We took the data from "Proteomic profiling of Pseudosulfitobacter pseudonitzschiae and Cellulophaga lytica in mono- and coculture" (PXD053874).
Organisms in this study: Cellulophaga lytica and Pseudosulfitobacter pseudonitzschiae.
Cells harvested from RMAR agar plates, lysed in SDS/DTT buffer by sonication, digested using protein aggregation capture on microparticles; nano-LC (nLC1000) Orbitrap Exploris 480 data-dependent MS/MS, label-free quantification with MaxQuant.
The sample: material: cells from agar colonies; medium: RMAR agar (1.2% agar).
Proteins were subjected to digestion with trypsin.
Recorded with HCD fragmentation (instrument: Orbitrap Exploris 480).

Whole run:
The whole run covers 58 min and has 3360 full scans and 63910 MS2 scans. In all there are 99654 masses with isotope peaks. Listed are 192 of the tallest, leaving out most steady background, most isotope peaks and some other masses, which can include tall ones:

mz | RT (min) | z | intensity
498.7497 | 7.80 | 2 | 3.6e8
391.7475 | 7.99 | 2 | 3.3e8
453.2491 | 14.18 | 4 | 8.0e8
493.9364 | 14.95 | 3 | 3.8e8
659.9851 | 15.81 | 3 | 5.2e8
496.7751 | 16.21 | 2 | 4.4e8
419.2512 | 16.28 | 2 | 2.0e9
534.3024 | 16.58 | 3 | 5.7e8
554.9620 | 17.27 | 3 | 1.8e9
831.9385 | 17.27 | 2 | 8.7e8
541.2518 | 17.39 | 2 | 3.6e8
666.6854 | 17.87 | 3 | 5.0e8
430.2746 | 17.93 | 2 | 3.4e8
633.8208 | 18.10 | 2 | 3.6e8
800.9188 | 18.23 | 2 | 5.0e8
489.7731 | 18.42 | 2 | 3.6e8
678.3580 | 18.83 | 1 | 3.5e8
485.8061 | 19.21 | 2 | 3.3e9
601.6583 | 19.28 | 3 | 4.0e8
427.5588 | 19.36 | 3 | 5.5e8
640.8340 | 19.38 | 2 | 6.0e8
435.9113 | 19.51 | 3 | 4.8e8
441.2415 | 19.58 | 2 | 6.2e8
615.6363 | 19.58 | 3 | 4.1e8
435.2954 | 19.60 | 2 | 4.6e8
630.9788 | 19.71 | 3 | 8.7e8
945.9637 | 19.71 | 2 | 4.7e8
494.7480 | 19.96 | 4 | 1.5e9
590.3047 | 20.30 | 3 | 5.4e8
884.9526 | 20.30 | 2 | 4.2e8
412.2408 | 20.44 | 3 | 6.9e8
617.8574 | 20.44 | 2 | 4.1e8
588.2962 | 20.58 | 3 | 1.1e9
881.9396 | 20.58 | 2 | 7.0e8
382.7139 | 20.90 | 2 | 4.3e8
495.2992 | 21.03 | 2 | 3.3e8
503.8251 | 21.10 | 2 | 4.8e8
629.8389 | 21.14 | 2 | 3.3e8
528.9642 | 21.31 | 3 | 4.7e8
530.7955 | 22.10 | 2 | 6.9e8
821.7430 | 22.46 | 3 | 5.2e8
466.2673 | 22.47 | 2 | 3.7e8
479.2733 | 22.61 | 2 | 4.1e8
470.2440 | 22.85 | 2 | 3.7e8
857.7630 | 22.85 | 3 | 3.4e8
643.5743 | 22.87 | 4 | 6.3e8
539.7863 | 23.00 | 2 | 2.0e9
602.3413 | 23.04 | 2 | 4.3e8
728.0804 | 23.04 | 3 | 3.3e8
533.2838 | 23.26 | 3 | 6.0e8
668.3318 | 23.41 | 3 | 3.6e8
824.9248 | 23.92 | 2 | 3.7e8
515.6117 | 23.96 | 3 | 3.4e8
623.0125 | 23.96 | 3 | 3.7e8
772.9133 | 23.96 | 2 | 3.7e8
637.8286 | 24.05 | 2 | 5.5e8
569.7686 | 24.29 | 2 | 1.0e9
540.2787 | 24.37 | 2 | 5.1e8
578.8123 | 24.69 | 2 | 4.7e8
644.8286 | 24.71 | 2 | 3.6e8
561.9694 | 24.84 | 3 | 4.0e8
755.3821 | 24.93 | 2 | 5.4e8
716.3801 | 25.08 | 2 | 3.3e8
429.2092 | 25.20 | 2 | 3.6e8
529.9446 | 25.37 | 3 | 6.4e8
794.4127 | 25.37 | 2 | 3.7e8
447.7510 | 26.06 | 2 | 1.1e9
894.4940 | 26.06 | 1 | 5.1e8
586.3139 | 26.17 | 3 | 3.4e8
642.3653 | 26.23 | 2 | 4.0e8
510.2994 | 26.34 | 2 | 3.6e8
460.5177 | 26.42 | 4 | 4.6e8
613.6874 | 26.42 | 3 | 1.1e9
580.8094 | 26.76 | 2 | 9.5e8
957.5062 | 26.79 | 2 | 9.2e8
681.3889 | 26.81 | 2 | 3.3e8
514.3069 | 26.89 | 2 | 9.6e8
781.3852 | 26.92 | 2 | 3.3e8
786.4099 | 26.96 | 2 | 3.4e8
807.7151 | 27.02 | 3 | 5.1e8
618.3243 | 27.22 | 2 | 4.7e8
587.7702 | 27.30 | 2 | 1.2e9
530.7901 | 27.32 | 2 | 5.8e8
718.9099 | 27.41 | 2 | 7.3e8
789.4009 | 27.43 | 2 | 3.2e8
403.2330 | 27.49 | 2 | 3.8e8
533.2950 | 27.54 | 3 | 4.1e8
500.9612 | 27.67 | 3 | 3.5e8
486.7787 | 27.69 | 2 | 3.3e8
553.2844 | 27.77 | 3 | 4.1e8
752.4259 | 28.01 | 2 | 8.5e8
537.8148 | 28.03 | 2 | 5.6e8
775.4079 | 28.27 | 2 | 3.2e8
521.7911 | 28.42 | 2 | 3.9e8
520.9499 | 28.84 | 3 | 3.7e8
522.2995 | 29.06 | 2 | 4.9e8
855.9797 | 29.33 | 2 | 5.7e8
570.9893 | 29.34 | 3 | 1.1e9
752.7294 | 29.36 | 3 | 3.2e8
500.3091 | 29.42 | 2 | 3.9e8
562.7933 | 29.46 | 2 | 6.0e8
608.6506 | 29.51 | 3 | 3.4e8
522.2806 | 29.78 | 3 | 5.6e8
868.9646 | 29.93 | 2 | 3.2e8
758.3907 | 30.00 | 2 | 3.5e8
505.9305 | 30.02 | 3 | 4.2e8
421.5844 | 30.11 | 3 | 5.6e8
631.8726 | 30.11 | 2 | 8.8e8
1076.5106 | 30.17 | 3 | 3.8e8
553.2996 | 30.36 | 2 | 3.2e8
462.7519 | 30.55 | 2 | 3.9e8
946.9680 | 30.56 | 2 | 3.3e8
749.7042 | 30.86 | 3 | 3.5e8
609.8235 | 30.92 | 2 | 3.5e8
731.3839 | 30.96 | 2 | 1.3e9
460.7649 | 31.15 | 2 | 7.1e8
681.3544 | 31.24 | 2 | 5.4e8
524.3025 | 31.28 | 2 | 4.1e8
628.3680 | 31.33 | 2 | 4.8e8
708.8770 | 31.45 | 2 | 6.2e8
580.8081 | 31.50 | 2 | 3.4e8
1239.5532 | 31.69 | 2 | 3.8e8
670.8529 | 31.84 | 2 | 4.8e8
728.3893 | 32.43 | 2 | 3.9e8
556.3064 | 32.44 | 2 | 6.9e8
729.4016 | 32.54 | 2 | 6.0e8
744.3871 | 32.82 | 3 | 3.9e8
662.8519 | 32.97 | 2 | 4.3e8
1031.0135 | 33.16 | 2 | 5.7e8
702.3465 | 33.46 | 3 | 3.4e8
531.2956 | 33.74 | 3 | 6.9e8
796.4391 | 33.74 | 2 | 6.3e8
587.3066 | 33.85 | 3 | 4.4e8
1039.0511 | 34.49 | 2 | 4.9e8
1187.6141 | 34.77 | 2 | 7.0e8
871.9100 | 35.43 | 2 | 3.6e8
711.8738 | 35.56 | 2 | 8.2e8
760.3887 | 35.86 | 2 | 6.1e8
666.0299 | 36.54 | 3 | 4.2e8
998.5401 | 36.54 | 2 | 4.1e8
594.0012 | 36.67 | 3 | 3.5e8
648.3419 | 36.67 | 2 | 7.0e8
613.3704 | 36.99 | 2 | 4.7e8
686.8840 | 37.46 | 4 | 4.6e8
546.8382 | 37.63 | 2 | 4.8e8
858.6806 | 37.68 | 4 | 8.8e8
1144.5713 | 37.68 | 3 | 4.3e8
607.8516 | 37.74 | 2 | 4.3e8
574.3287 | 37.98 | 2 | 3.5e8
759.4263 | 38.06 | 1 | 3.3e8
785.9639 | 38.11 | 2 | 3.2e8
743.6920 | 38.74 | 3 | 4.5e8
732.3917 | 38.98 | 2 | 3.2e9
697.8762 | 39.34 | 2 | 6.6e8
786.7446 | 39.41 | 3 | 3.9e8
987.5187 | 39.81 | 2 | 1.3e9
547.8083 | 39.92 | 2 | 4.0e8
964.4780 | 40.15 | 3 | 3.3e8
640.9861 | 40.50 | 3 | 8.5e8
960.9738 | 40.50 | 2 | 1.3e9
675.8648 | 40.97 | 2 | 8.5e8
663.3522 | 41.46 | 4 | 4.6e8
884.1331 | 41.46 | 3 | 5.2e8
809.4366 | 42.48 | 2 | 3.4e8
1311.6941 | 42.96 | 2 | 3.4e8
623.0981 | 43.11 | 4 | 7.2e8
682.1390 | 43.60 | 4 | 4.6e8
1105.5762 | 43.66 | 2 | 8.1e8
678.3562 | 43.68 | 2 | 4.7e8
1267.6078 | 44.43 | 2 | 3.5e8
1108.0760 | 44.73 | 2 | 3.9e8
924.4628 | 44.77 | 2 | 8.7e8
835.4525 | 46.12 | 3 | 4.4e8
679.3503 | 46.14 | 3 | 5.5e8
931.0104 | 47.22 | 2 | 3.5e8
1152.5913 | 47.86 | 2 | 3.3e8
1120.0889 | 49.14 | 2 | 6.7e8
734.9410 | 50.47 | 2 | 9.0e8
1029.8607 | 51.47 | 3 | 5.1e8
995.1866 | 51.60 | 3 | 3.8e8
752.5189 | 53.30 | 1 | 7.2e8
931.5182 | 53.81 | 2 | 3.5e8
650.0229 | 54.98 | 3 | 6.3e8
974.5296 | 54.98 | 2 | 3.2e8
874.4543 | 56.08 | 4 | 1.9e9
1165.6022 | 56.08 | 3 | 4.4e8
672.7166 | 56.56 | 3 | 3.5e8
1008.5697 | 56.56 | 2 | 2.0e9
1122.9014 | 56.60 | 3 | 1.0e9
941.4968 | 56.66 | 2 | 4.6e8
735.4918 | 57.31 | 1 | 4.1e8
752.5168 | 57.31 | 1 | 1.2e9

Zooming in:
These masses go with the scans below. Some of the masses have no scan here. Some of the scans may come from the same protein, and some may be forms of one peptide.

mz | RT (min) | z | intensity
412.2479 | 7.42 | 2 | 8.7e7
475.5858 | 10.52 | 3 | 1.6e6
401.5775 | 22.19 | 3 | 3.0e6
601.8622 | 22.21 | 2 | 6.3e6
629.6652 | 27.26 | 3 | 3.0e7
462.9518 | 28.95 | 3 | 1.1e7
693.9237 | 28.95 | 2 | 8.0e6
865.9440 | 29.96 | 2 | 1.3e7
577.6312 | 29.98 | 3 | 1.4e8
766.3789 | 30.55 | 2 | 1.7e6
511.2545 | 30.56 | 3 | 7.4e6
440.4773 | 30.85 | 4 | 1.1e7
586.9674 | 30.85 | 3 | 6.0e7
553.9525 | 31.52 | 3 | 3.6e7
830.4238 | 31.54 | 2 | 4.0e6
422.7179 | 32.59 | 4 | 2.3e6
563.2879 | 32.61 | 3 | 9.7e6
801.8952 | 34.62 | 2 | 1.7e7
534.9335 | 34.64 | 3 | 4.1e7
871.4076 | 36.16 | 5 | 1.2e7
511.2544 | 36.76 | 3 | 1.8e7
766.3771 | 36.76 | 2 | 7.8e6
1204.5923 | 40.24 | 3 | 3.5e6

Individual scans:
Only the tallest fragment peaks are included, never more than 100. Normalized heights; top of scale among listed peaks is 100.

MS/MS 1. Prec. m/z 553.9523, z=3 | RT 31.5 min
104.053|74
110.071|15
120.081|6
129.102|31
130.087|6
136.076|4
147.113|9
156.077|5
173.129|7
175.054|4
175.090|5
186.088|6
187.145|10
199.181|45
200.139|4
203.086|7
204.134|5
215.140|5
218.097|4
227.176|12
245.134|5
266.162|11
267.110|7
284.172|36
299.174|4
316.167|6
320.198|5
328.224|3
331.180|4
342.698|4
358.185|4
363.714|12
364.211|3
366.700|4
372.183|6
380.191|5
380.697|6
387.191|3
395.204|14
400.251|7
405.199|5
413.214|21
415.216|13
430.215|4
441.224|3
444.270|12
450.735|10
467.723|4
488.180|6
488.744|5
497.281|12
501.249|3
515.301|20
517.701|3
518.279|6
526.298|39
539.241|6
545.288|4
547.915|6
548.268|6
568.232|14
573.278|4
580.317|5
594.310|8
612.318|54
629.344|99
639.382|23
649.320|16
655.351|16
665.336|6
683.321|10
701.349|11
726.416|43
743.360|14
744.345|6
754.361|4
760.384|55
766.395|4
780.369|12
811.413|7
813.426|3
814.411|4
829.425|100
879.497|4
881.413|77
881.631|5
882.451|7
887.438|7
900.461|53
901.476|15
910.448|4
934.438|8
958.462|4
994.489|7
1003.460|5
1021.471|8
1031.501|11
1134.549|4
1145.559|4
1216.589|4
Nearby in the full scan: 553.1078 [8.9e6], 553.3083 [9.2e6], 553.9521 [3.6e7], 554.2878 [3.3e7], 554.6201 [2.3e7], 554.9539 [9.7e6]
Matched peaks: 147.113 y1+, 284.172 y2+, 413.214 y3+, 526.298 y4+, 639.382 y5+, 320.198 y5++, 726.416 y6+, 363.714 y6++, 829.425 y7+, 415.216 y7++, 900.461 y8+, 450.735 y8++, 1031.501 y9+, 1145.559 y10+, 573.278 y10++, 1216.589 y11+, 665.336 y12++, 200.139 b2+, 331.180 b3+, 444.270 b4+, 515.301 b5+, 629.344 b6+, 760.384 b7+, 380.697 b7++, 934.438 b9+, 467.723 b9++, 1021.471 b10+, 1134.549 b11+, 129.102 y1-H2O+, 130.087 y1-NH3+, 266.162 y2-H2O+, 395.204 y3-H2O+, 811.413 y7-H2O+, 882.451 y8-H2O+, 612.318 b6-NH3+, 743.360 b7-NH3+, 372.183 b7-NH3++, 1003.460 b10-H2O+, 175.054 internal AC, 175.090 internal AM-CO, 186.088 internal AN, 199.181 internal LI-CO, 203.086 internal AM, 227.176 internal LI, 245.134 internal ML, 267.110 internal EH, 299.174 internal LAN, 316.167 internal AML, 380.191 internal IEH, 430.215 internal MLAN, 104.053 immonium M, 110.071 immonium H
Plausible peptides:
1. KAMLANMACSLIEHK (confidence 0.90)
From: Large ribosomal subunit protein bL17 (rplQ, F0RF19)

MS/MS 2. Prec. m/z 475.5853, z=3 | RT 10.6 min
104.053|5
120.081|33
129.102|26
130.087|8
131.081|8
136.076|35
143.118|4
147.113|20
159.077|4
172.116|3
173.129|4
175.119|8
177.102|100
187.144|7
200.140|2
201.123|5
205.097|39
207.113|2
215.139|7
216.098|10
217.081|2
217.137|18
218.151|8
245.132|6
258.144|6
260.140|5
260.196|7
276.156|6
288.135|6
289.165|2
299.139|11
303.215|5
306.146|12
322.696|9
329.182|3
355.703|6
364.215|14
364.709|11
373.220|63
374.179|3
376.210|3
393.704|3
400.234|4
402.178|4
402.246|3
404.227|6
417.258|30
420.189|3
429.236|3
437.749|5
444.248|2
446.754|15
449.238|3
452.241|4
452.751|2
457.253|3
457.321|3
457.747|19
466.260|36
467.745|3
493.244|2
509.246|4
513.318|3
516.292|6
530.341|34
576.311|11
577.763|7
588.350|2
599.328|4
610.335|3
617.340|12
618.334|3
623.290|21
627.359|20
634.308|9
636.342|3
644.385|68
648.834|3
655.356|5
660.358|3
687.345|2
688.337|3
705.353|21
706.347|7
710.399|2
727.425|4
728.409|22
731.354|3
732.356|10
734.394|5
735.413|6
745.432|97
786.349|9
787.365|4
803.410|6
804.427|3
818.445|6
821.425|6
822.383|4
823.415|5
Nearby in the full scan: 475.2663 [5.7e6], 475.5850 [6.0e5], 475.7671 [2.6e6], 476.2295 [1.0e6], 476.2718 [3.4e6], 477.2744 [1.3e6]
Matched peaks: none made
Plausible peptides: none found

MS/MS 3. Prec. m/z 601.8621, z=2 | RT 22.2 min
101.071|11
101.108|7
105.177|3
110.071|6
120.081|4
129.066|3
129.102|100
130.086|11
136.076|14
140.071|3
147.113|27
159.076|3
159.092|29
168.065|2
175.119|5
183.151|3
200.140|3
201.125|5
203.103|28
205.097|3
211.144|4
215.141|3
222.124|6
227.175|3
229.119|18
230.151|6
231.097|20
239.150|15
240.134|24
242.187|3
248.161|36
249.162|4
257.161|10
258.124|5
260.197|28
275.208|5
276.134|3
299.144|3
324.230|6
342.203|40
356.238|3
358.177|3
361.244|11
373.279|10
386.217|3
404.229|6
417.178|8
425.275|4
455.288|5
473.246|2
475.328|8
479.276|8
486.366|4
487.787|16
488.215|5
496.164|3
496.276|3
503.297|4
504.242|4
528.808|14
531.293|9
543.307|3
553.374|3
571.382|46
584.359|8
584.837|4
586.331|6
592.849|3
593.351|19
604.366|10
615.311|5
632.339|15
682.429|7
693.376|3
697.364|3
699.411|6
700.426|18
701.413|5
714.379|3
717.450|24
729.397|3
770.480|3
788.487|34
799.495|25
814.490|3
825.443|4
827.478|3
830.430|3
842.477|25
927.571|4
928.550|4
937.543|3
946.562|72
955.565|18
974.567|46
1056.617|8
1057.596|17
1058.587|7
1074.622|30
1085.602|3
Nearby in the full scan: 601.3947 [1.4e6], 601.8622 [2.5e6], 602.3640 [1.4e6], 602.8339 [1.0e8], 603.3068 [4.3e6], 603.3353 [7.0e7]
Matched peaks: 147.113 y1+, 248.161 y2+, 361.244 y3+, 571.382 y5+, 700.426 y6+, 799.495 y7+, 946.562 y8+, 1074.622 y9+, 257.161 b2+, 404.229 b3+, 503.297 b4+, 632.339 b5+, 729.397 b6+, 842.477 b7+, 955.565 b8+, 1056.617 b9+, 528.808 b9++, 129.102 y1-H2O+, 130.086 y1-NH3+, 230.151 y2-H2O+, 553.374 y5-H2O+, 342.203 y6-NH3++, 928.550 y8-H2O+, 1057.596 y9-NH3+, 239.150 b2-H2O+, 240.134 b2-NH3+, 386.217 b3-H2O+, 615.311 b5-NH3+, 825.443 b7-NH3+, 937.543 b8-H2O+, 101.108 a1+, 927.571 a8+, 592.849 prec-H2O++, 593.351 prec-NH3++, 183.151 internal PL-CO, 201.125 internal VE-CO, 211.144 internal PL, 215.141 internal IT, 227.175 internal LI, 229.119 internal VE, 276.134 internal QF, 324.230 internal PLI, 425.275 internal PLIT, 504.242 internal QFVE, 101.071 immonium Q, 120.081 immonium F
Plausible peptides:
1. KQFVEPLITK (confidence 0.99)
From: Large ribosomal subunit protein bL17 (rplQ, F0RF19)

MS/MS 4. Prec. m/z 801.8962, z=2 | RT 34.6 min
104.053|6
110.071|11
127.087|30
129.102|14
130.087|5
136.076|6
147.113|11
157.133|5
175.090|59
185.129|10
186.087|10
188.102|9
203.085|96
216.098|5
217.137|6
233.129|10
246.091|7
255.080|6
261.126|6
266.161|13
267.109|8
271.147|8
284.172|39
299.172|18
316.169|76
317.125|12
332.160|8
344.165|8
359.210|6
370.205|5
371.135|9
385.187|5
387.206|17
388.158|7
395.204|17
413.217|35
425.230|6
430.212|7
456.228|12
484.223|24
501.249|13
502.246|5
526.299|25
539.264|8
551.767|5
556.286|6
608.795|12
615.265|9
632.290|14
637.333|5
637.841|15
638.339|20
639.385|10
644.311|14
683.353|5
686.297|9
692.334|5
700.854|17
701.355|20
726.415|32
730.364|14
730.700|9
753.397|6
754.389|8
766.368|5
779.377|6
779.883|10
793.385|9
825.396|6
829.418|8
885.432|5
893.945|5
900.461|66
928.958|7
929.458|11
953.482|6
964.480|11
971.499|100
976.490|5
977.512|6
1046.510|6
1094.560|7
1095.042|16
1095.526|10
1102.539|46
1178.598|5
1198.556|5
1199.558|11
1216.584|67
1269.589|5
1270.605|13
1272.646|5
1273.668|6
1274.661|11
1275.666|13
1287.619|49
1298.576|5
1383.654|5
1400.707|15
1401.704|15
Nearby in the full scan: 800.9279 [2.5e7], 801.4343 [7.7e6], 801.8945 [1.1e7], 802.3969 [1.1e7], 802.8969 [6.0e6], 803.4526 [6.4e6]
Relative to scan 1, this peptide measures about 57.06 Da lighter. Shared peaks include that scan's y1+, y2+, y3+, y4+, y5+ and y6+. Moved by the same mass: scan 1's b4+ to 387.206.
Matched peaks: 147.113 y1+, 284.172 y2+, 413.217 y3+, 526.299 y4+, 639.385 y5+, 726.415 y6+, 900.461 y7+, 971.499 y8+, 1102.539 y9+, 1216.584 y10+, 608.795 y10++, 1287.619 y11+, 644.311 y11++, 1400.707 y12+, 700.854 y12++, 203.085 b2+, 316.169 b3+, 387.206 b4+, 501.249 b5+, 632.290 b6+, 129.102 y1-H2O+, 130.087 y1-NH3+, 266.161 y2-H2O+, 395.204 y3-H2O+, 953.482 y8-H2O+, 1199.558 y10-NH3+, 484.223 b5-NH3+, 615.265 b6-NH3+, 686.297 b7-NH3+, 175.090 a2+, 359.210 a4+, 793.385 prec-NH3++, 157.133 internal LA-CO, 185.129 internal LA, 186.087 internal AN, 246.091 internal NM, 267.109 internal EH, 299.172 internal LAN, 317.125 internal ANM, 430.212 internal MLAN, 104.053 immonium M, 110.071 immonium H, 701.355 y12++ iso1, 1401.704 y12+ iso1
Plausible peptides:
1. AMLANMAC[+71.0371]SLIEHK (confidence 0.90)
From: Large ribosomal subunit protein bL17 (rplQ, F0RF19)

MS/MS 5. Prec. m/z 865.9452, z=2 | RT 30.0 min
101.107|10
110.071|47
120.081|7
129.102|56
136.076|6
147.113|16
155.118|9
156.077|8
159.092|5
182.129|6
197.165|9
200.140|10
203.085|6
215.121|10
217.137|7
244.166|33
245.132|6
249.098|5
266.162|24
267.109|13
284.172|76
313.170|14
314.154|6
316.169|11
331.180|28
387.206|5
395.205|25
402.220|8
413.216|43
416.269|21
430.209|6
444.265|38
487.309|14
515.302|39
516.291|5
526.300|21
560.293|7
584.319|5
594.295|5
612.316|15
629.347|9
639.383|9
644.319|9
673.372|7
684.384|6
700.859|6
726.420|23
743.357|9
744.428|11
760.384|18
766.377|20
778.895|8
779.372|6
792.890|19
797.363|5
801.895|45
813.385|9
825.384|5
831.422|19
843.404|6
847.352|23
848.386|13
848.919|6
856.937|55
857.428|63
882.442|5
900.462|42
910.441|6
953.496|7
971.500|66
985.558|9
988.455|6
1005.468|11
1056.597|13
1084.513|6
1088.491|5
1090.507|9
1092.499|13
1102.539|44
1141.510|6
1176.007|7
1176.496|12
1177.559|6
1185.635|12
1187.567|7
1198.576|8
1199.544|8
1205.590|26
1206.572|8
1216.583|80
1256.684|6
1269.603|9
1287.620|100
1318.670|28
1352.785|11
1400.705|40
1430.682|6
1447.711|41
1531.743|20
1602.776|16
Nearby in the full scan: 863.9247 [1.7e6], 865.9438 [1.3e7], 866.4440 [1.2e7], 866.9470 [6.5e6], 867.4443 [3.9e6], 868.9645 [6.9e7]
Relative to scan 1, this peptide measures about 71.04 Da heavier. Recurring here: scan 1's b6+, b7+, y1+, y2+, y3+, y4+, y5+ and y6+. Shifted by that mass: scan 1's b9+ to 1005.468, b10+ to 1092.499, b11+ to 1205.590, y7+ to 900.462, y8+ to 971.500.
Matched peaks: 147.113 y1+, 284.172 y2+, 413.216 y3+, 526.300 y4+, 639.383 y5+, 726.420 y6+, 900.462 y7+, 971.500 y8+, 1102.539 y9+, 1216.583 y10+, 1287.620 y11+, 644.319 y11++, 1400.705 y12+, 700.859 y12++, 1531.743 y13+, 766.377 y13++, 1602.776 y14+, 801.895 y14++, 200.140 b2+, 331.180 b3+, 444.265 b4+, 515.302 b5+, 629.347 b6+, 760.384 b7+, 831.422 b8+, 1005.468 b9+, 1092.499 b10+, 1205.590 b11+, 1318.670 b12+, 1447.711 b13+, 792.890 b14++, 129.102 y1-H2O+, 266.162 y2-H2O+, 395.205 y3-H2O+, 953.496 y8-H2O+, 1198.576 y10-H2O+, 1269.603 y11-H2O+, 182.129 b2-H2O+, 313.170 b3-H2O+, 314.154 b3-NH3+, 612.316 b6-NH3+, 743.357 b7-NH3+, 1187.567 b11-H2O+, 594.295 b11-H2O++, 1430.682 b13-NH3+, 101.107 a1+, 416.269 a4+, 487.309 a5+, 856.937 prec-H2O++, 857.428 prec-NH3++, 203.085 internal AM, 217.137 internal ML-CO, 245.132 internal ML, 249.098 internal EH-H2O, 267.109 internal EH, 316.169 internal AML, 387.206 internal AMLA, 430.209 internal MLAN, 110.071 immonium H
Plausible peptides:
1. KAMLANMAC[+71.0371]SLIEHK (confidence 0.90)
From: Large ribosomal subunit protein bL17 (rplQ, F0RF19)

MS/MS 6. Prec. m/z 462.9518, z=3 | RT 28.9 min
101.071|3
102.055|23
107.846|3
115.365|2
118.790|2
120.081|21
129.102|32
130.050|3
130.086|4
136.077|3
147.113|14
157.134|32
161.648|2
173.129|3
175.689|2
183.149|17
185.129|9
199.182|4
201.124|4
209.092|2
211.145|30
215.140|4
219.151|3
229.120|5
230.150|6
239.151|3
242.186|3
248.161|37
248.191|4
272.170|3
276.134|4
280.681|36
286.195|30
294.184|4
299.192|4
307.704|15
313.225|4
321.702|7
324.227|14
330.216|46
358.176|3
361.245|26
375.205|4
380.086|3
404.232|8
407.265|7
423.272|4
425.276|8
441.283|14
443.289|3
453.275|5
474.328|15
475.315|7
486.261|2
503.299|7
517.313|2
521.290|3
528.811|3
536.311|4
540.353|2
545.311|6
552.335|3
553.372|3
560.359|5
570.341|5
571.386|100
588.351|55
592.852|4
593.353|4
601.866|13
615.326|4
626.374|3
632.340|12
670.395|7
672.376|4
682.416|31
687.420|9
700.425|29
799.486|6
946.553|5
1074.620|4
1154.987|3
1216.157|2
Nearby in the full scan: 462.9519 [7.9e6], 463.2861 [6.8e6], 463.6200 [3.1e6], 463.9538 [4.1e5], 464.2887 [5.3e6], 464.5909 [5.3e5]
Relative to scan 3, the neutral mass is about 184.12 Da heavier. The peaks in common include that scan's y1+, y2+, y3+, y5+, y6+, y7+ and y9+. Shifted by that mass: that scan's b2+ to 441.283 (b4+ here), b3+ to 588.351 (b5+ here), b4+ to 687.420 (b6+ here).
Matched peaks: 147.113 y1+, 248.161 y2+, 361.245 y3+, 474.328 y4+, 571.386 y5+, 286.195 y5++, 700.425 y6+, 799.486 y7+, 1074.620 y9+, 601.866 y10++, 185.129 b2+, 313.225 b3+, 441.283 b4+, 588.351 b5+, 687.420 b6+, 570.341 b10++, 129.102 y1-H2O+, 130.086 y1-NH3+, 230.150 y2-H2O+, 553.372 y5-H2O+, 682.416 y6-H2O+, 528.811 y9-H2O++, 592.852 y10-H2O++, 593.353 y10-NH3++, 423.272 b4-H2O+, 670.395 b6-NH3+, 157.134 a2+, 560.359 a5+, 183.149 internal PL-CO, 201.124 internal VE-CO, 211.145 internal PL, 215.140 internal IT, 229.120 internal VE, 242.186 internal LK, 276.134 internal QF, 324.227 internal PLI, 375.205 internal QFV, 404.232 internal KQF, 425.276 internal PLIT, 453.275 internal EPLI, 503.299 internal KQFV, 517.313 internal LKQF, 101.071 immonium Q, 102.055 immonium E, 120.081 immonium F
Plausible peptides:
1. ALKQFVEPLITK (confidence 0.99)
From: Large ribosomal subunit protein bL17 (rplQ, F0RF19)

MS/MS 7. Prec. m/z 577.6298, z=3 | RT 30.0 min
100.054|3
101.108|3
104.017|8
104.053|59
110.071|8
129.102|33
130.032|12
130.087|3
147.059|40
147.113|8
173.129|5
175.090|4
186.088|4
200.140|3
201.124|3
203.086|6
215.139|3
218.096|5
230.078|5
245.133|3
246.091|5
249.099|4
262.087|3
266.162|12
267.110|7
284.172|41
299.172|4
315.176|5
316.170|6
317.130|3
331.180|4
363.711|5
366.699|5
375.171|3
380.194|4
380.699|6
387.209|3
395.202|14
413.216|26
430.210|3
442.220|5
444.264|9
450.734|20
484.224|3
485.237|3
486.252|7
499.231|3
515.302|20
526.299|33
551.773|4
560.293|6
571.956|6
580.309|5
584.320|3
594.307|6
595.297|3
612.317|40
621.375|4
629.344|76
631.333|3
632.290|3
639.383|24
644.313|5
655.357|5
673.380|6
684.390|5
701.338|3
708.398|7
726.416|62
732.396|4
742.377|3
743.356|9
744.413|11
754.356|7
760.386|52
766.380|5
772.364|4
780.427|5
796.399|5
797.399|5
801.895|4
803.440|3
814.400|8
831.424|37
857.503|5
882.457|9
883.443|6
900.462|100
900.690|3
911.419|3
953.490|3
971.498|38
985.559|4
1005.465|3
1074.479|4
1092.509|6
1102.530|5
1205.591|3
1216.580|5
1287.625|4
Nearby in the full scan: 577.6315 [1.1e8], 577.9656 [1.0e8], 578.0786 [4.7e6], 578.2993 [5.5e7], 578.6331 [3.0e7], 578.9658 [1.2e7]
The same neutral mass as scan 5, in a different charge state and at about the same time. Recurring here: that scan's y7+, y8+, y9+, y10+, y11+, y11++, y13++ and y14++.
Matched peaks: 147.113 y1+, 284.172 y2+, 413.216 y3+, 526.299 y4+, 639.383 y5+, 726.416 y6+, 363.711 y6++, 900.462 y7+, 450.734 y7++, 971.498 y8+, 486.252 y8++, 1102.530 y9+, 551.773 y9++, 1216.580 y10+, 1287.625 y11+, 644.313 y11++, 766.380 y13++, 801.895 y14++, 200.140 b2+, 331.180 b3+, 444.264 b4+, 515.302 b5+, 629.344 b6+, 315.176 b6++, 760.386 b7+, 380.699 b7++, 831.424 b8+, 1005.465 b9+, 1092.509 b10+, 1205.591 b11+, 129.102 y1-H2O+, 130.087 y1-NH3+, 266.162 y2-H2O+, 395.202 y3-H2O+, 621.375 y5-H2O+, 708.398 y6-H2O+, 882.457 y7-H2O+, 883.443 y7-NH3+, 442.220 y7-NH3++, 953.490 y8-H2O+, 612.317 b6-NH3+, 742.377 b7-H2O+, 743.356 b7-NH3+, 814.400 b8-NH3+, 101.108 a1+, 571.956 prec-NH3+++, 173.129 internal SL-CO, 175.090 internal AM-CO, 186.088 internal AN, 201.124 internal SL, 203.086 internal AM, 218.096 internal NM-CO, 245.133 internal ML, 246.091 internal NM, 249.099 internal EH-H2O, 262.087 internal C[+71.0371]S, 267.110 internal EH, 299.172 internal LAN, 316.170 internal AML, 317.130 internal ANM, 375.171 internal C[+71.0371]SL, 380.194 internal IEH, 387.209 internal AMLA, 430.210 internal MLAN, 104.053 immonium M, 110.071 immonium H
Plausible peptides:
1. KAMLANMAC[+71.0371]SLIEHK (confidence 0.90)
From: Large ribosomal subunit protein bL17 (rplQ, F0RF19)

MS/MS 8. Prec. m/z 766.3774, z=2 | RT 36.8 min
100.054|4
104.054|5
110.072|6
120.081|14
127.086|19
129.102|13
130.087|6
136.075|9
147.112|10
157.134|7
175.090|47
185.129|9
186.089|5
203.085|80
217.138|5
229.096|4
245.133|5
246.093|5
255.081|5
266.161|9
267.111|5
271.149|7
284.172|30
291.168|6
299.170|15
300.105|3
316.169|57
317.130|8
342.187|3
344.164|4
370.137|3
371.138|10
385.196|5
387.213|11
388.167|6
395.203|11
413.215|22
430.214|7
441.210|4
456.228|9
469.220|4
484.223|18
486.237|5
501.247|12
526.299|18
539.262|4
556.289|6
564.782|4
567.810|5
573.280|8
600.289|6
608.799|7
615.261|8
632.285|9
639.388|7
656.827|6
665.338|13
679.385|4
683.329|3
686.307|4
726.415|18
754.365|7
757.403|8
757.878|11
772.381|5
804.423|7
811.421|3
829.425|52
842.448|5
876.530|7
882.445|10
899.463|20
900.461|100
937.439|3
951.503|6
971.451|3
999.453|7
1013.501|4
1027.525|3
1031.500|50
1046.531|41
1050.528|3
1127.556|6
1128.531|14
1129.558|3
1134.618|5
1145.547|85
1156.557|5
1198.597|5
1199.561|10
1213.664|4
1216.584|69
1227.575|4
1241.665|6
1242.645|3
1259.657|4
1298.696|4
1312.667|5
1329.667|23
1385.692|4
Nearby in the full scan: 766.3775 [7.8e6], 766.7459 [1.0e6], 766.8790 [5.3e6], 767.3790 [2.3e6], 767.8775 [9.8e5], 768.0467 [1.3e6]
Relative to scan 4, the neutral mass is about 71.04 Da lighter. Recurring here: scan 4's b5+, b6+, y1+, y2+, y3+, y4+, y5+ and y6+. Moved by the same mass, divided by the ion's charge: that scan's y7+ to 829.425, y8+ to 900.461, y9+ to 1031.500, y10+ to 1145.547, y10++ to 573.280.
Matched peaks: 147.112 y1+, 284.172 y2+, 413.215 y3+, 526.299 y4+, 639.388 y5+, 726.415 y6+, 829.425 y7+, 900.461 y8+, 1031.500 y9+, 1145.547 y10+, 573.280 y10++, 1216.584 y11+, 608.799 y11++, 1329.667 y12+, 665.338 y12++, 203.085 b2+, 316.169 b3+, 501.247 b5+, 632.285 b6+, 129.102 y1-H2O+, 130.087 y1-NH3+, 266.161 y2-H2O+, 395.203 y3-H2O+, 811.421 y7-H2O+, 882.445 y8-H2O+, 1013.501 y9-H2O+, 1199.561 y11-NH3+, 656.827 y12-NH3++, 484.223 b5-NH3+, 615.261 b6-NH3+, 686.307 b7-NH3+, 175.090 a2+, 157.134 internal LA-CO, 185.129 internal LA, 186.089 internal AN, 217.138 internal ML-CO, 245.133 internal ML, 246.093 internal NM, 267.111 internal EH, 299.170 internal LAN, 317.130 internal ANM, 388.167 internal ANMA, 430.214 internal MLAN, 104.054 immonium M, 110.072 immonium H
Plausible peptides:
1. AMLANMACSLIEHK (confidence 0.90)
From: Large ribosomal subunit protein bL17 (rplQ, F0RF19)

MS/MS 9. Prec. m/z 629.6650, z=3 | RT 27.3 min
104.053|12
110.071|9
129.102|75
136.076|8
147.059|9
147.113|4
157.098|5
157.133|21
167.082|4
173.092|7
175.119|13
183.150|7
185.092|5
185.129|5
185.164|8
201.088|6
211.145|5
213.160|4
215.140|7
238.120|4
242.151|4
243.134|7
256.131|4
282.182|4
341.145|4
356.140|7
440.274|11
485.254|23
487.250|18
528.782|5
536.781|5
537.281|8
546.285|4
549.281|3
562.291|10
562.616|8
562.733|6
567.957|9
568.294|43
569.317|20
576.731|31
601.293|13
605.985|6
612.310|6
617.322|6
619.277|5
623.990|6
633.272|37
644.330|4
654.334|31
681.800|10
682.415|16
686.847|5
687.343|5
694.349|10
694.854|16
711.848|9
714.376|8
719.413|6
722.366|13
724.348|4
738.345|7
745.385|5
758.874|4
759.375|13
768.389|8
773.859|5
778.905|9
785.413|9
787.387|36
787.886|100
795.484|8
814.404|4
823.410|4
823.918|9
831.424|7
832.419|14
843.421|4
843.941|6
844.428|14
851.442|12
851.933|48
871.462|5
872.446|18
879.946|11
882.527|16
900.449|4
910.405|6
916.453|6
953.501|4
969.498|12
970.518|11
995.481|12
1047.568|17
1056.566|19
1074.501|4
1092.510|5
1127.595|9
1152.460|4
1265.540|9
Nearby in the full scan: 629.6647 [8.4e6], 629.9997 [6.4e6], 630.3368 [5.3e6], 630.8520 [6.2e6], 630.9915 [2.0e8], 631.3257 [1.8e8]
Against scan 5, this peptide measures about 156.10 Da heavier. Recurring here: scan 5's b8+ and b10+. Moved by the same mass: scan 5's y2+ to 440.274 (y3+ here), y3+ to 569.317 (y4+ here), y5+ to 795.484 (y6+ here), y6+ to 882.527 (y7+ here), y7+ to 1056.566 (y8+ here).
Matched peaks: 175.119 y1+, 440.274 y3+, 569.317 y4+, 795.484 y6+, 882.527 y7+, 1056.566 y8+, 528.782 y8++, 1127.595 y9+, 686.847 y11++, 722.366 y12++, 778.905 y13++, 844.428 y14++, 879.946 y15++, 831.424 b8+, 1092.510 b10+, 814.404 b8-NH3+, 1074.501 b10-H2O+, 623.990 prec-NH3+++, 104.053 immonium M, 110.071 immonium H, 687.343 y11++ iso1
Plausible peptides:
1. KAMLANMAC[+71.0371]SLIEHKR (confidence 0.90)
From: Large ribosomal subunit protein bL17 (rplQ, F0RF19)
Probable second peptide in the scan: MSHPDFHNGELPLAPSAINPNEK/4 at m/z 629.56, with 147.113 y1+, 356.140 b3+, 487.250 y4+, 601.293 y5+, 714.376 y6+, 785.413 y7+, 872.446 y8+, 969.498 y9+, 1152.460 b10+, 1265.540 b11+

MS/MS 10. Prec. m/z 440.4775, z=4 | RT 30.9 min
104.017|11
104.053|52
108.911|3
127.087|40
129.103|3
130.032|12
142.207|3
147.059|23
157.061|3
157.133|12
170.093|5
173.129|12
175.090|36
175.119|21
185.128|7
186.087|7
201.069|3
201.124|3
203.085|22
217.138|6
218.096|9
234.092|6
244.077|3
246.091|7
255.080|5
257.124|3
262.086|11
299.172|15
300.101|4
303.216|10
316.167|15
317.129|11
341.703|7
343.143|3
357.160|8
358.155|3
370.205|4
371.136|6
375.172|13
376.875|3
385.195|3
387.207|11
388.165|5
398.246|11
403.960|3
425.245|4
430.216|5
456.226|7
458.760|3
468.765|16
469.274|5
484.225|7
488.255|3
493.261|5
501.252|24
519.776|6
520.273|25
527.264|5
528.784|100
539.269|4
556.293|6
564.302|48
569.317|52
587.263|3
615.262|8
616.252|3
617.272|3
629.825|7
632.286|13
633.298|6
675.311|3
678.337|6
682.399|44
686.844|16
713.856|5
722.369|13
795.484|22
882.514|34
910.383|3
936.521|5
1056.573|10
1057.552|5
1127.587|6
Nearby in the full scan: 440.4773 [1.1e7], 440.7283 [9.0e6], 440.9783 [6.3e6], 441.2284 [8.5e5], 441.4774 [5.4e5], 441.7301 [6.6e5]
Against scan 9, the neutral mass is about 128.09 Da lighter. Shared peaks include scan 9's y4+, y6+, y7+, y8+, y8++, y9+, y11++ and y12++.
Matched peaks: 175.119 y1+, 303.216 y2+, 569.317 y4+, 682.399 y5+, 341.703 y5++, 795.484 y6+, 398.246 y6++, 882.514 y7+, 1056.573 y8+, 528.784 y8++, 1127.587 y9+, 564.302 y9++, 629.825 y10++, 686.844 y11++, 722.369 y12++, 203.085 b2+, 316.167 b3+, 387.207 b4+, 501.252 b5+, 632.286 b6+, 519.776 y8-H2O++, 520.273 y8-NH3++, 678.337 y11-NH3++, 713.856 y12-NH3++, 484.225 b5-NH3+, 615.262 b6-NH3+, 175.090 a2+, 157.133 internal LA-CO, 173.129 internal SL-CO, 185.128 internal LA, 186.087 internal AN, 201.124 internal SL, 218.096 internal NM-CO, 234.092 internal C[+71.0371]S-CO, 244.077 internal C[+71.0371]S-H2O, 246.091 internal NM, 262.086 internal C[+71.0371]S, 299.172 internal LAN, 317.129 internal ANM, 357.160 internal C[+71.0371]SL-H2O, 375.172 internal C[+71.0371]SL, 388.165 internal ANMA, 488.255 internal C[+71.0371]SLI, 104.053 immonium M
Plausible peptides:
1. AMLANMAC[+71.0371]SLIEHKR (confidence 0.90)
From: Large ribosomal subunit protein bL17 (rplQ, F0RF19)

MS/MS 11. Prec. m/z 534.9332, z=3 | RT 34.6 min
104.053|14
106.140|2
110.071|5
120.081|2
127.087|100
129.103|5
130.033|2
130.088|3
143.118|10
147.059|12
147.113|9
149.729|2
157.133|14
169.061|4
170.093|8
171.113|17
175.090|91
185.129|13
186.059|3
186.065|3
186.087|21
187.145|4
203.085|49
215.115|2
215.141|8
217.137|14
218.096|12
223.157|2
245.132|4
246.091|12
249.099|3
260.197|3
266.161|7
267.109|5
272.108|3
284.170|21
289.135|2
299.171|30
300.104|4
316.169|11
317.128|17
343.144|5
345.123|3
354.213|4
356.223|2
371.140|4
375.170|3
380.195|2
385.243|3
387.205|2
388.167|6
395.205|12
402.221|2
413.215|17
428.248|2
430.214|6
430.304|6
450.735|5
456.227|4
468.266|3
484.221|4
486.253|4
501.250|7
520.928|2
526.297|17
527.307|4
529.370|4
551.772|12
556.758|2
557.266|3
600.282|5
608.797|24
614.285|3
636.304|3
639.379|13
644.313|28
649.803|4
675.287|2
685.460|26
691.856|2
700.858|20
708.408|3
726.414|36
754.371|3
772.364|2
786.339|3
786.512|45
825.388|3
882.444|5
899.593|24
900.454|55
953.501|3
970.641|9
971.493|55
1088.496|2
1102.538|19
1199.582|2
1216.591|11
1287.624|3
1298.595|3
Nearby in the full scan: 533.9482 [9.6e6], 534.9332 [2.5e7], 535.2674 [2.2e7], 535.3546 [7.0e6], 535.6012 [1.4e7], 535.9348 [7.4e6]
The same neutral mass as scan 4, at another charge and at about the same time. Recurring here: scan 4's y7+, y8+, y9+, y10+, y10++, y11+, y11++ and y12++.
Matched peaks: 147.113 y1+, 284.170 y2+, 413.215 y3+, 526.297 y4+, 639.379 y5+, 726.414 y6+, 900.454 y7+, 450.735 y7++, 971.493 y8+, 486.253 y8++, 1102.538 y9+, 551.772 y9++, 1216.591 y10+, 608.797 y10++, 1287.624 y11+, 644.313 y11++, 700.858 y12++, 203.085 b2+, 316.169 b3+, 387.205 b4+, 501.250 b5+, 129.103 y1-H2O+, 130.088 y1-NH3+, 266.161 y2-H2O+, 395.205 y3-H2O+, 708.408 y6-H2O+, 882.444 y7-H2O+, 953.501 y8-H2O+, 600.282 y10-NH3++, 691.856 y12-H2O++, 484.221 b5-NH3+, 614.285 b6-H2O+, 175.090 a2+, 157.133 internal LA-CO, 185.129 internal LA, 186.087 internal AN, 217.137 internal ML-CO, 218.096 internal NM-CO, 245.132 internal ML, 246.091 internal NM, 249.099 internal EH-H2O, 267.109 internal EH, 299.171 internal LAN, 317.128 internal ANM, 375.170 internal C[+71.0371]SL, 380.195 internal IEH, 388.167 internal ANMA, 430.214 internal MLAN, 104.053 immonium M, 110.071 immonium H
Plausible peptides:
1. AMLANMAC[+71.0371]SLIEHK (confidence 0.90)
From: Large ribosomal subunit protein bL17 (rplQ, F0RF19)
Probable second peptide in the scan: VAITGVVGILK/2 at m/z 535.35, with 171.113 b2+, 260.197 y2+, 385.243 b4+, 430.304 y4+, 529.370 y5+, 685.460 y7+, 786.512 y8+, 899.593 y9+

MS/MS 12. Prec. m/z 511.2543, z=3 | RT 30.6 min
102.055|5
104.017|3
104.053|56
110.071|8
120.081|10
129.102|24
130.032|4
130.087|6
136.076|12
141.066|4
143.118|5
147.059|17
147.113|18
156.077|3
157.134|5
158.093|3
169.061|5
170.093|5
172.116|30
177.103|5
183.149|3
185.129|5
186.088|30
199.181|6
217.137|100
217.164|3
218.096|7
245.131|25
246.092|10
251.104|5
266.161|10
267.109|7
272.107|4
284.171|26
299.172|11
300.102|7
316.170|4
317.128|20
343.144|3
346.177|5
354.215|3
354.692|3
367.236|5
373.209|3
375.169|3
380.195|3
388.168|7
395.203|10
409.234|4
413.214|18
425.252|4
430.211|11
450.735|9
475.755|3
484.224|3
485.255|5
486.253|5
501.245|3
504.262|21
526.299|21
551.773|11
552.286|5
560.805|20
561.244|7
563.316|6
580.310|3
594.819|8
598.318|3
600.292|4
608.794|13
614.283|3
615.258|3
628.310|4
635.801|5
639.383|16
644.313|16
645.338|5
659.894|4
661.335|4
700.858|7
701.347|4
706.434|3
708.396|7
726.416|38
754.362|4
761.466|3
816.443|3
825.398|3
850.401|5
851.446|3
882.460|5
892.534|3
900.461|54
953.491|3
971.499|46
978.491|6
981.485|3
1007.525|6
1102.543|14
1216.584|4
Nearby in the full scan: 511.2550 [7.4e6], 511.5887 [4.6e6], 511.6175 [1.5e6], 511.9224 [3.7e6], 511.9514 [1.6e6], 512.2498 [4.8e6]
Relative to scan 11, the neutral mass is about 71.04 Da lighter. The peaks in common include scan 11's y8+, y8++, y9+, y9++, y10+, y10++, y11++ and y12++. Shifted by that mass: scan 11's b3+ to 245.131 (b2+ here), b4+ to 316.170 (b3+ here), b5+ to 430.211 (b4+ here).
Matched peaks: 147.113 y1+, 284.171 y2+, 413.214 y3+, 526.299 y4+, 639.383 y5+, 726.416 y6+, 900.461 y7+, 450.735 y7++, 971.499 y8+, 486.253 y8++, 1102.543 y9+, 551.773 y9++, 1216.584 y10+, 608.794 y10++, 644.313 y11++, 700.858 y12++, 245.131 b2+, 316.170 b3+, 430.211 b4+, 129.102 y1-H2O+, 130.087 y1-NH3+, 266.161 y2-H2O+, 395.203 y3-H2O+, 953.491 y8-H2O+, 635.801 y11-NH3++, 614.283 b6-H2O+, 615.258 b6-NH3+, 217.137 a2+, 157.134 internal LA-CO, 158.093 internal AN-CO, 185.129 internal LA, 186.088 internal AN, 218.096 internal NM-CO, 246.092 internal NM, 267.109 internal EH, 299.172 internal LAN, 317.128 internal ANM, 375.169 internal C[+71.0371]SL, 380.195 internal IEH, 388.168 internal ANMA, 102.055 immonium E, 104.053 immonium M, 110.071 immonium H
Plausible peptides:
1. MLANMAC[+71.0371]SLIEHK (confidence 0.90)
From: Large ribosomal subunit protein bL17 (rplQ, F0RF19)

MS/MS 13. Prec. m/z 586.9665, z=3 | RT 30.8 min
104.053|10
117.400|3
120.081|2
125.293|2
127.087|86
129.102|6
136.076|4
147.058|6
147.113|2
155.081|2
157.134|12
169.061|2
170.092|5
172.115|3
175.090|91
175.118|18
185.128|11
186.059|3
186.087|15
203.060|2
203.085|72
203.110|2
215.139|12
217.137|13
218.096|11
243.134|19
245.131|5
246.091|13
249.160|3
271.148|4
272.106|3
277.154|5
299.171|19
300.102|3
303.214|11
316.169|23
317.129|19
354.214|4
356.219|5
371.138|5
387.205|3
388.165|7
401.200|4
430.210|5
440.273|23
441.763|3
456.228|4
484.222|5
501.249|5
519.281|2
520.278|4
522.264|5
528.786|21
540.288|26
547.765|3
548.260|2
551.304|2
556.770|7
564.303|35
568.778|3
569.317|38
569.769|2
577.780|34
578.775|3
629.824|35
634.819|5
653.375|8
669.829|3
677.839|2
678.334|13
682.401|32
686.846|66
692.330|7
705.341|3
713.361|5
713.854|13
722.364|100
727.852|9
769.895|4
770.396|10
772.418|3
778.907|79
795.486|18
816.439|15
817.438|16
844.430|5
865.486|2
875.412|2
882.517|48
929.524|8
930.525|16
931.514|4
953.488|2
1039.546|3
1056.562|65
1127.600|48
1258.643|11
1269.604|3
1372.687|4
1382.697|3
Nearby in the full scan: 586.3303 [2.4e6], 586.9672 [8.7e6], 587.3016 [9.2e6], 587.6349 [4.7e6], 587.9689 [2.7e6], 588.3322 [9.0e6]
Same neutral mass as scan 10, in a different charge state and at about the same time. Recurring here: scan 10's y7+, y8+, y8++, y9+, y9++, y10++, y11++ and y12++.
Matched peaks: 175.118 y1+, 303.214 y2+, 440.273 y3+, 569.317 y4+, 682.401 y5+, 795.486 y6+, 882.517 y7+, 441.763 y7++, 1056.562 y8+, 528.786 y8++, 1127.600 y9+, 564.303 y9++, 1258.643 y10+, 629.824 y10++, 1372.687 y11+, 686.846 y11++, 722.364 y12++, 778.907 y13++, 844.430 y14++, 203.085 b2+, 316.169 b3+, 387.205 b4+, 501.249 b5+, 551.304 y4-H2O+, 865.486 y7-NH3+, 1039.546 y8-NH3+, 677.839 y11-H2O++, 678.334 y11-NH3++, 713.361 y12-H2O++, 713.854 y12-NH3++, 769.895 y13-H2O++, 770.396 y13-NH3++, 484.222 b5-NH3+, 175.090 a2+, 157.134 internal LA-CO, 185.128 internal LA, 186.087 internal AN, 215.139 internal IE-CO, 217.137 internal ML-CO, 218.096 internal NM-CO, 243.134 internal IE, 245.131 internal ML, 246.091 internal NM, 299.171 internal LAN, 317.129 internal ANM, 356.219 internal LIE, 388.165 internal ANMA, 430.210 internal MLAN, 104.053 immonium M
Plausible peptides:
1. AMLANMAC[+71.0371]SLIEHKR (confidence 0.90)
From: Large ribosomal subunit protein bL17 (rplQ, F0RF19)

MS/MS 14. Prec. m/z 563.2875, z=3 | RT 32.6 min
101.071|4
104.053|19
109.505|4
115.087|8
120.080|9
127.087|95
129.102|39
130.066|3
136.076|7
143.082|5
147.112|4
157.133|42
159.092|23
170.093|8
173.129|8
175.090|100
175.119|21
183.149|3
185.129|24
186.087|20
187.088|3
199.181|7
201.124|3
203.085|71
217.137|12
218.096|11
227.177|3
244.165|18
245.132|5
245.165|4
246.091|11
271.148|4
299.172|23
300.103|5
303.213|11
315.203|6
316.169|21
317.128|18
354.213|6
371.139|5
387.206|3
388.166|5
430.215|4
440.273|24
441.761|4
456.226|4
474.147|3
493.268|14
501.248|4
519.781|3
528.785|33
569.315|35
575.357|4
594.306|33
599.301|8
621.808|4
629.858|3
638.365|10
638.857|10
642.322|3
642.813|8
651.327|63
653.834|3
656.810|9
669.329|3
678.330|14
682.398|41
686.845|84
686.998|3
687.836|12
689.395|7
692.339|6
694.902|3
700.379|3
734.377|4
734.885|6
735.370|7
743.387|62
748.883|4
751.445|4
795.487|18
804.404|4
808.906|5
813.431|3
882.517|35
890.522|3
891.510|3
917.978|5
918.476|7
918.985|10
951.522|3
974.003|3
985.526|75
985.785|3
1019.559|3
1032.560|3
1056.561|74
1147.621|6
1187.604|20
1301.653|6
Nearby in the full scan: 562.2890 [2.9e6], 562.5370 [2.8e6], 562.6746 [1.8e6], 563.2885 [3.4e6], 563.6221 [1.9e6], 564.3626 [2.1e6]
Against scan 13, this peptide measures about 71.04 Da lighter. The peaks in common include scan 13's y1+, y2+, y3+, y4+, y5+, y6+, y7+ and y7++. Shifted by that mass, divided by the ion's charge: scan 13's y8+ to 985.526, y8++ to 493.268, y9+ to 1056.561, y9++ to 528.785, y10+ to 1187.604.
Matched peaks: 175.119 y1+, 303.213 y2+, 440.273 y3+, 569.315 y4+, 682.398 y5+, 795.487 y6+, 882.517 y7+, 441.761 y7++, 985.526 y8+, 493.268 y8++, 1056.561 y9+, 528.785 y9++, 1187.604 y10+, 594.306 y10++, 1301.653 y11+, 651.327 y11++, 686.845 y12++, 743.387 y13++, 808.906 y14++, 203.085 b2+, 316.169 b3+, 387.206 b4+, 501.248 b5+, 519.781 y9-H2O++, 642.322 y11-H2O++, 642.813 y11-NH3++, 678.330 y12-NH3++, 734.377 y13-H2O++, 175.090 a2+, 157.133 internal LA-CO, 173.129 internal SL-CO, 185.129 internal LA, 186.087 internal AN, 199.181 internal LI-CO, 201.124 internal SL, 217.137 internal ML-CO, 218.096 internal NM-CO, 227.177 internal LI, 245.132 internal ML, 246.091 internal NM, 299.172 internal LAN, 317.128 internal ANM, 388.166 internal ANMA, 430.215 internal MLAN, 104.053 immonium M
Plausible peptides:
1. AMLANMACSLIEHKR (confidence 0.90)
From: Large ribosomal subunit protein bL17 (rplQ, F0RF19)

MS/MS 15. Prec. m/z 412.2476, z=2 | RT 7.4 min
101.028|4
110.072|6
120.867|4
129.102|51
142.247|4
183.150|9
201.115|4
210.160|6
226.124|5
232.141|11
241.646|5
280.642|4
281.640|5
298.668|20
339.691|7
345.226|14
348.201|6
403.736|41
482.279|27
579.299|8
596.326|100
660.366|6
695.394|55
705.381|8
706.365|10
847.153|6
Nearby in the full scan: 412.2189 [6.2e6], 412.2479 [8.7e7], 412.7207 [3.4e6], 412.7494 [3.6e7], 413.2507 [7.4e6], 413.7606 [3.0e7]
Matched peaks: 232.141 y2+, 345.226 y3+, 482.279 y4+, 241.646 y4++, 596.326 y5+, 298.668 y5++, 695.394 y6+, 348.201 y6++, 579.299 y5-NH3+, 339.691 y6-NH3++, 210.160 b2-H2O+, 403.736 prec-NH3++, 110.072 immonium H
Plausible peptides:
1. KVNHLGR (confidence 0.99)
From: Large ribosomal subunit protein bL17 (rplQ, F0RF19)

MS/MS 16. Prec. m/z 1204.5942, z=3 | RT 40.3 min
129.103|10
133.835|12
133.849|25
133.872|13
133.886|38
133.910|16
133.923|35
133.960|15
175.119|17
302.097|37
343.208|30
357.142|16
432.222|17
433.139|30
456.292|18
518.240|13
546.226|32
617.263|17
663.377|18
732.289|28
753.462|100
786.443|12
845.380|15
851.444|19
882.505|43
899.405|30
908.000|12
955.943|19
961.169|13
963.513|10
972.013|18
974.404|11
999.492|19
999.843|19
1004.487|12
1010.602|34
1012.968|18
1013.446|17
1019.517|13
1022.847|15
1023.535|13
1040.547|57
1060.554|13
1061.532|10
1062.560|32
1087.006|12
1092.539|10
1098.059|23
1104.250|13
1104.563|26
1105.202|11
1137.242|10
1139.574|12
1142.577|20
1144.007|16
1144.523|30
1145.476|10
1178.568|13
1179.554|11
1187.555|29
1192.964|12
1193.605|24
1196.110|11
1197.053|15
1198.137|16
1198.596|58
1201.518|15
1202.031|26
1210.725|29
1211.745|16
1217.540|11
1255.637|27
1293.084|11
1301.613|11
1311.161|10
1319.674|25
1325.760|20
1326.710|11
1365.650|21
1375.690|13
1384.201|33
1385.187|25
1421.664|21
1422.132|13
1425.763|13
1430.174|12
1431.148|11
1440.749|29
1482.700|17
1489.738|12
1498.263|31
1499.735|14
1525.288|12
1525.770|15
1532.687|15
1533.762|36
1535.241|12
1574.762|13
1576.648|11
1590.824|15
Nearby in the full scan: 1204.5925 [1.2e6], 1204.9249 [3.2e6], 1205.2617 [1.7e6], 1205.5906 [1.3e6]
Matched peaks: none made
Plausible peptides: no peptide assigned

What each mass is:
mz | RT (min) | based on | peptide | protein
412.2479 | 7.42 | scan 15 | KVNHLGR | rplQ
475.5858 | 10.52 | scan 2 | unlabelled | -
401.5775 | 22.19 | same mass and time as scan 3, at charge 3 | KQFVEPLITK | rplQ
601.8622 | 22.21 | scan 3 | KQFVEPLITK | rplQ
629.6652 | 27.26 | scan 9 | KAMLANMAC[+71.0371]SLIEHKR | rplQ
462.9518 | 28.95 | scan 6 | ALKQFVEPLITK | rplQ
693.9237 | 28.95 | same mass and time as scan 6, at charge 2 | ALKQFVEPLITK | rplQ
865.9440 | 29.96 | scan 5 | KAMLANMAC[+71.0371]SLIEHK | rplQ
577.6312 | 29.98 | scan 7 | KAMLANMAC[+71.0371]SLIEHK | rplQ
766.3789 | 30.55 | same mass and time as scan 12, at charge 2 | MLANMAC[+71.0371]SLIEHK | rplQ
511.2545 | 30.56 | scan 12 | MLANMAC[+71.0371]SLIEHK | rplQ
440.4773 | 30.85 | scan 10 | AMLANMAC[+71.0371]SLIEHKR | rplQ
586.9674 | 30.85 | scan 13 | AMLANMAC[+71.0371]SLIEHKR | rplQ
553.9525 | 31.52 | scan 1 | KAMLANMACSLIEHK | rplQ
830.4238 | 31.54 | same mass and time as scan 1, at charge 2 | KAMLANMACSLIEHK | rplQ
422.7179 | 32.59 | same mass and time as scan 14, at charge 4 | AMLANMACSLIEHKR | rplQ
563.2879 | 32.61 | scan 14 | AMLANMACSLIEHKR | rplQ
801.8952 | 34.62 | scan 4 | AMLANMAC[+71.0371]SLIEHK | rplQ
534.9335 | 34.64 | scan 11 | AMLANMAC[+71.0371]SLIEHK | rplQ
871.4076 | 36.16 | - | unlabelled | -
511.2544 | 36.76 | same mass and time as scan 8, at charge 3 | AMLANMACSLIEHK | rplQ
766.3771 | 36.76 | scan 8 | AMLANMACSLIEHK | rplQ
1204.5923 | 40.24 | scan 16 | unlabelled | -

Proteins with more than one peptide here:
- Scans 1, 3, 4, 5, 6, 7, 8, 9, 10, 11, 12, 13, 14 and 15: 8 peptides of Large ribosomal subunit protein bL17 (rplQ, F0RF19). These scans cover residues 6-12, 18-33 and 43-54 of its 162 residues.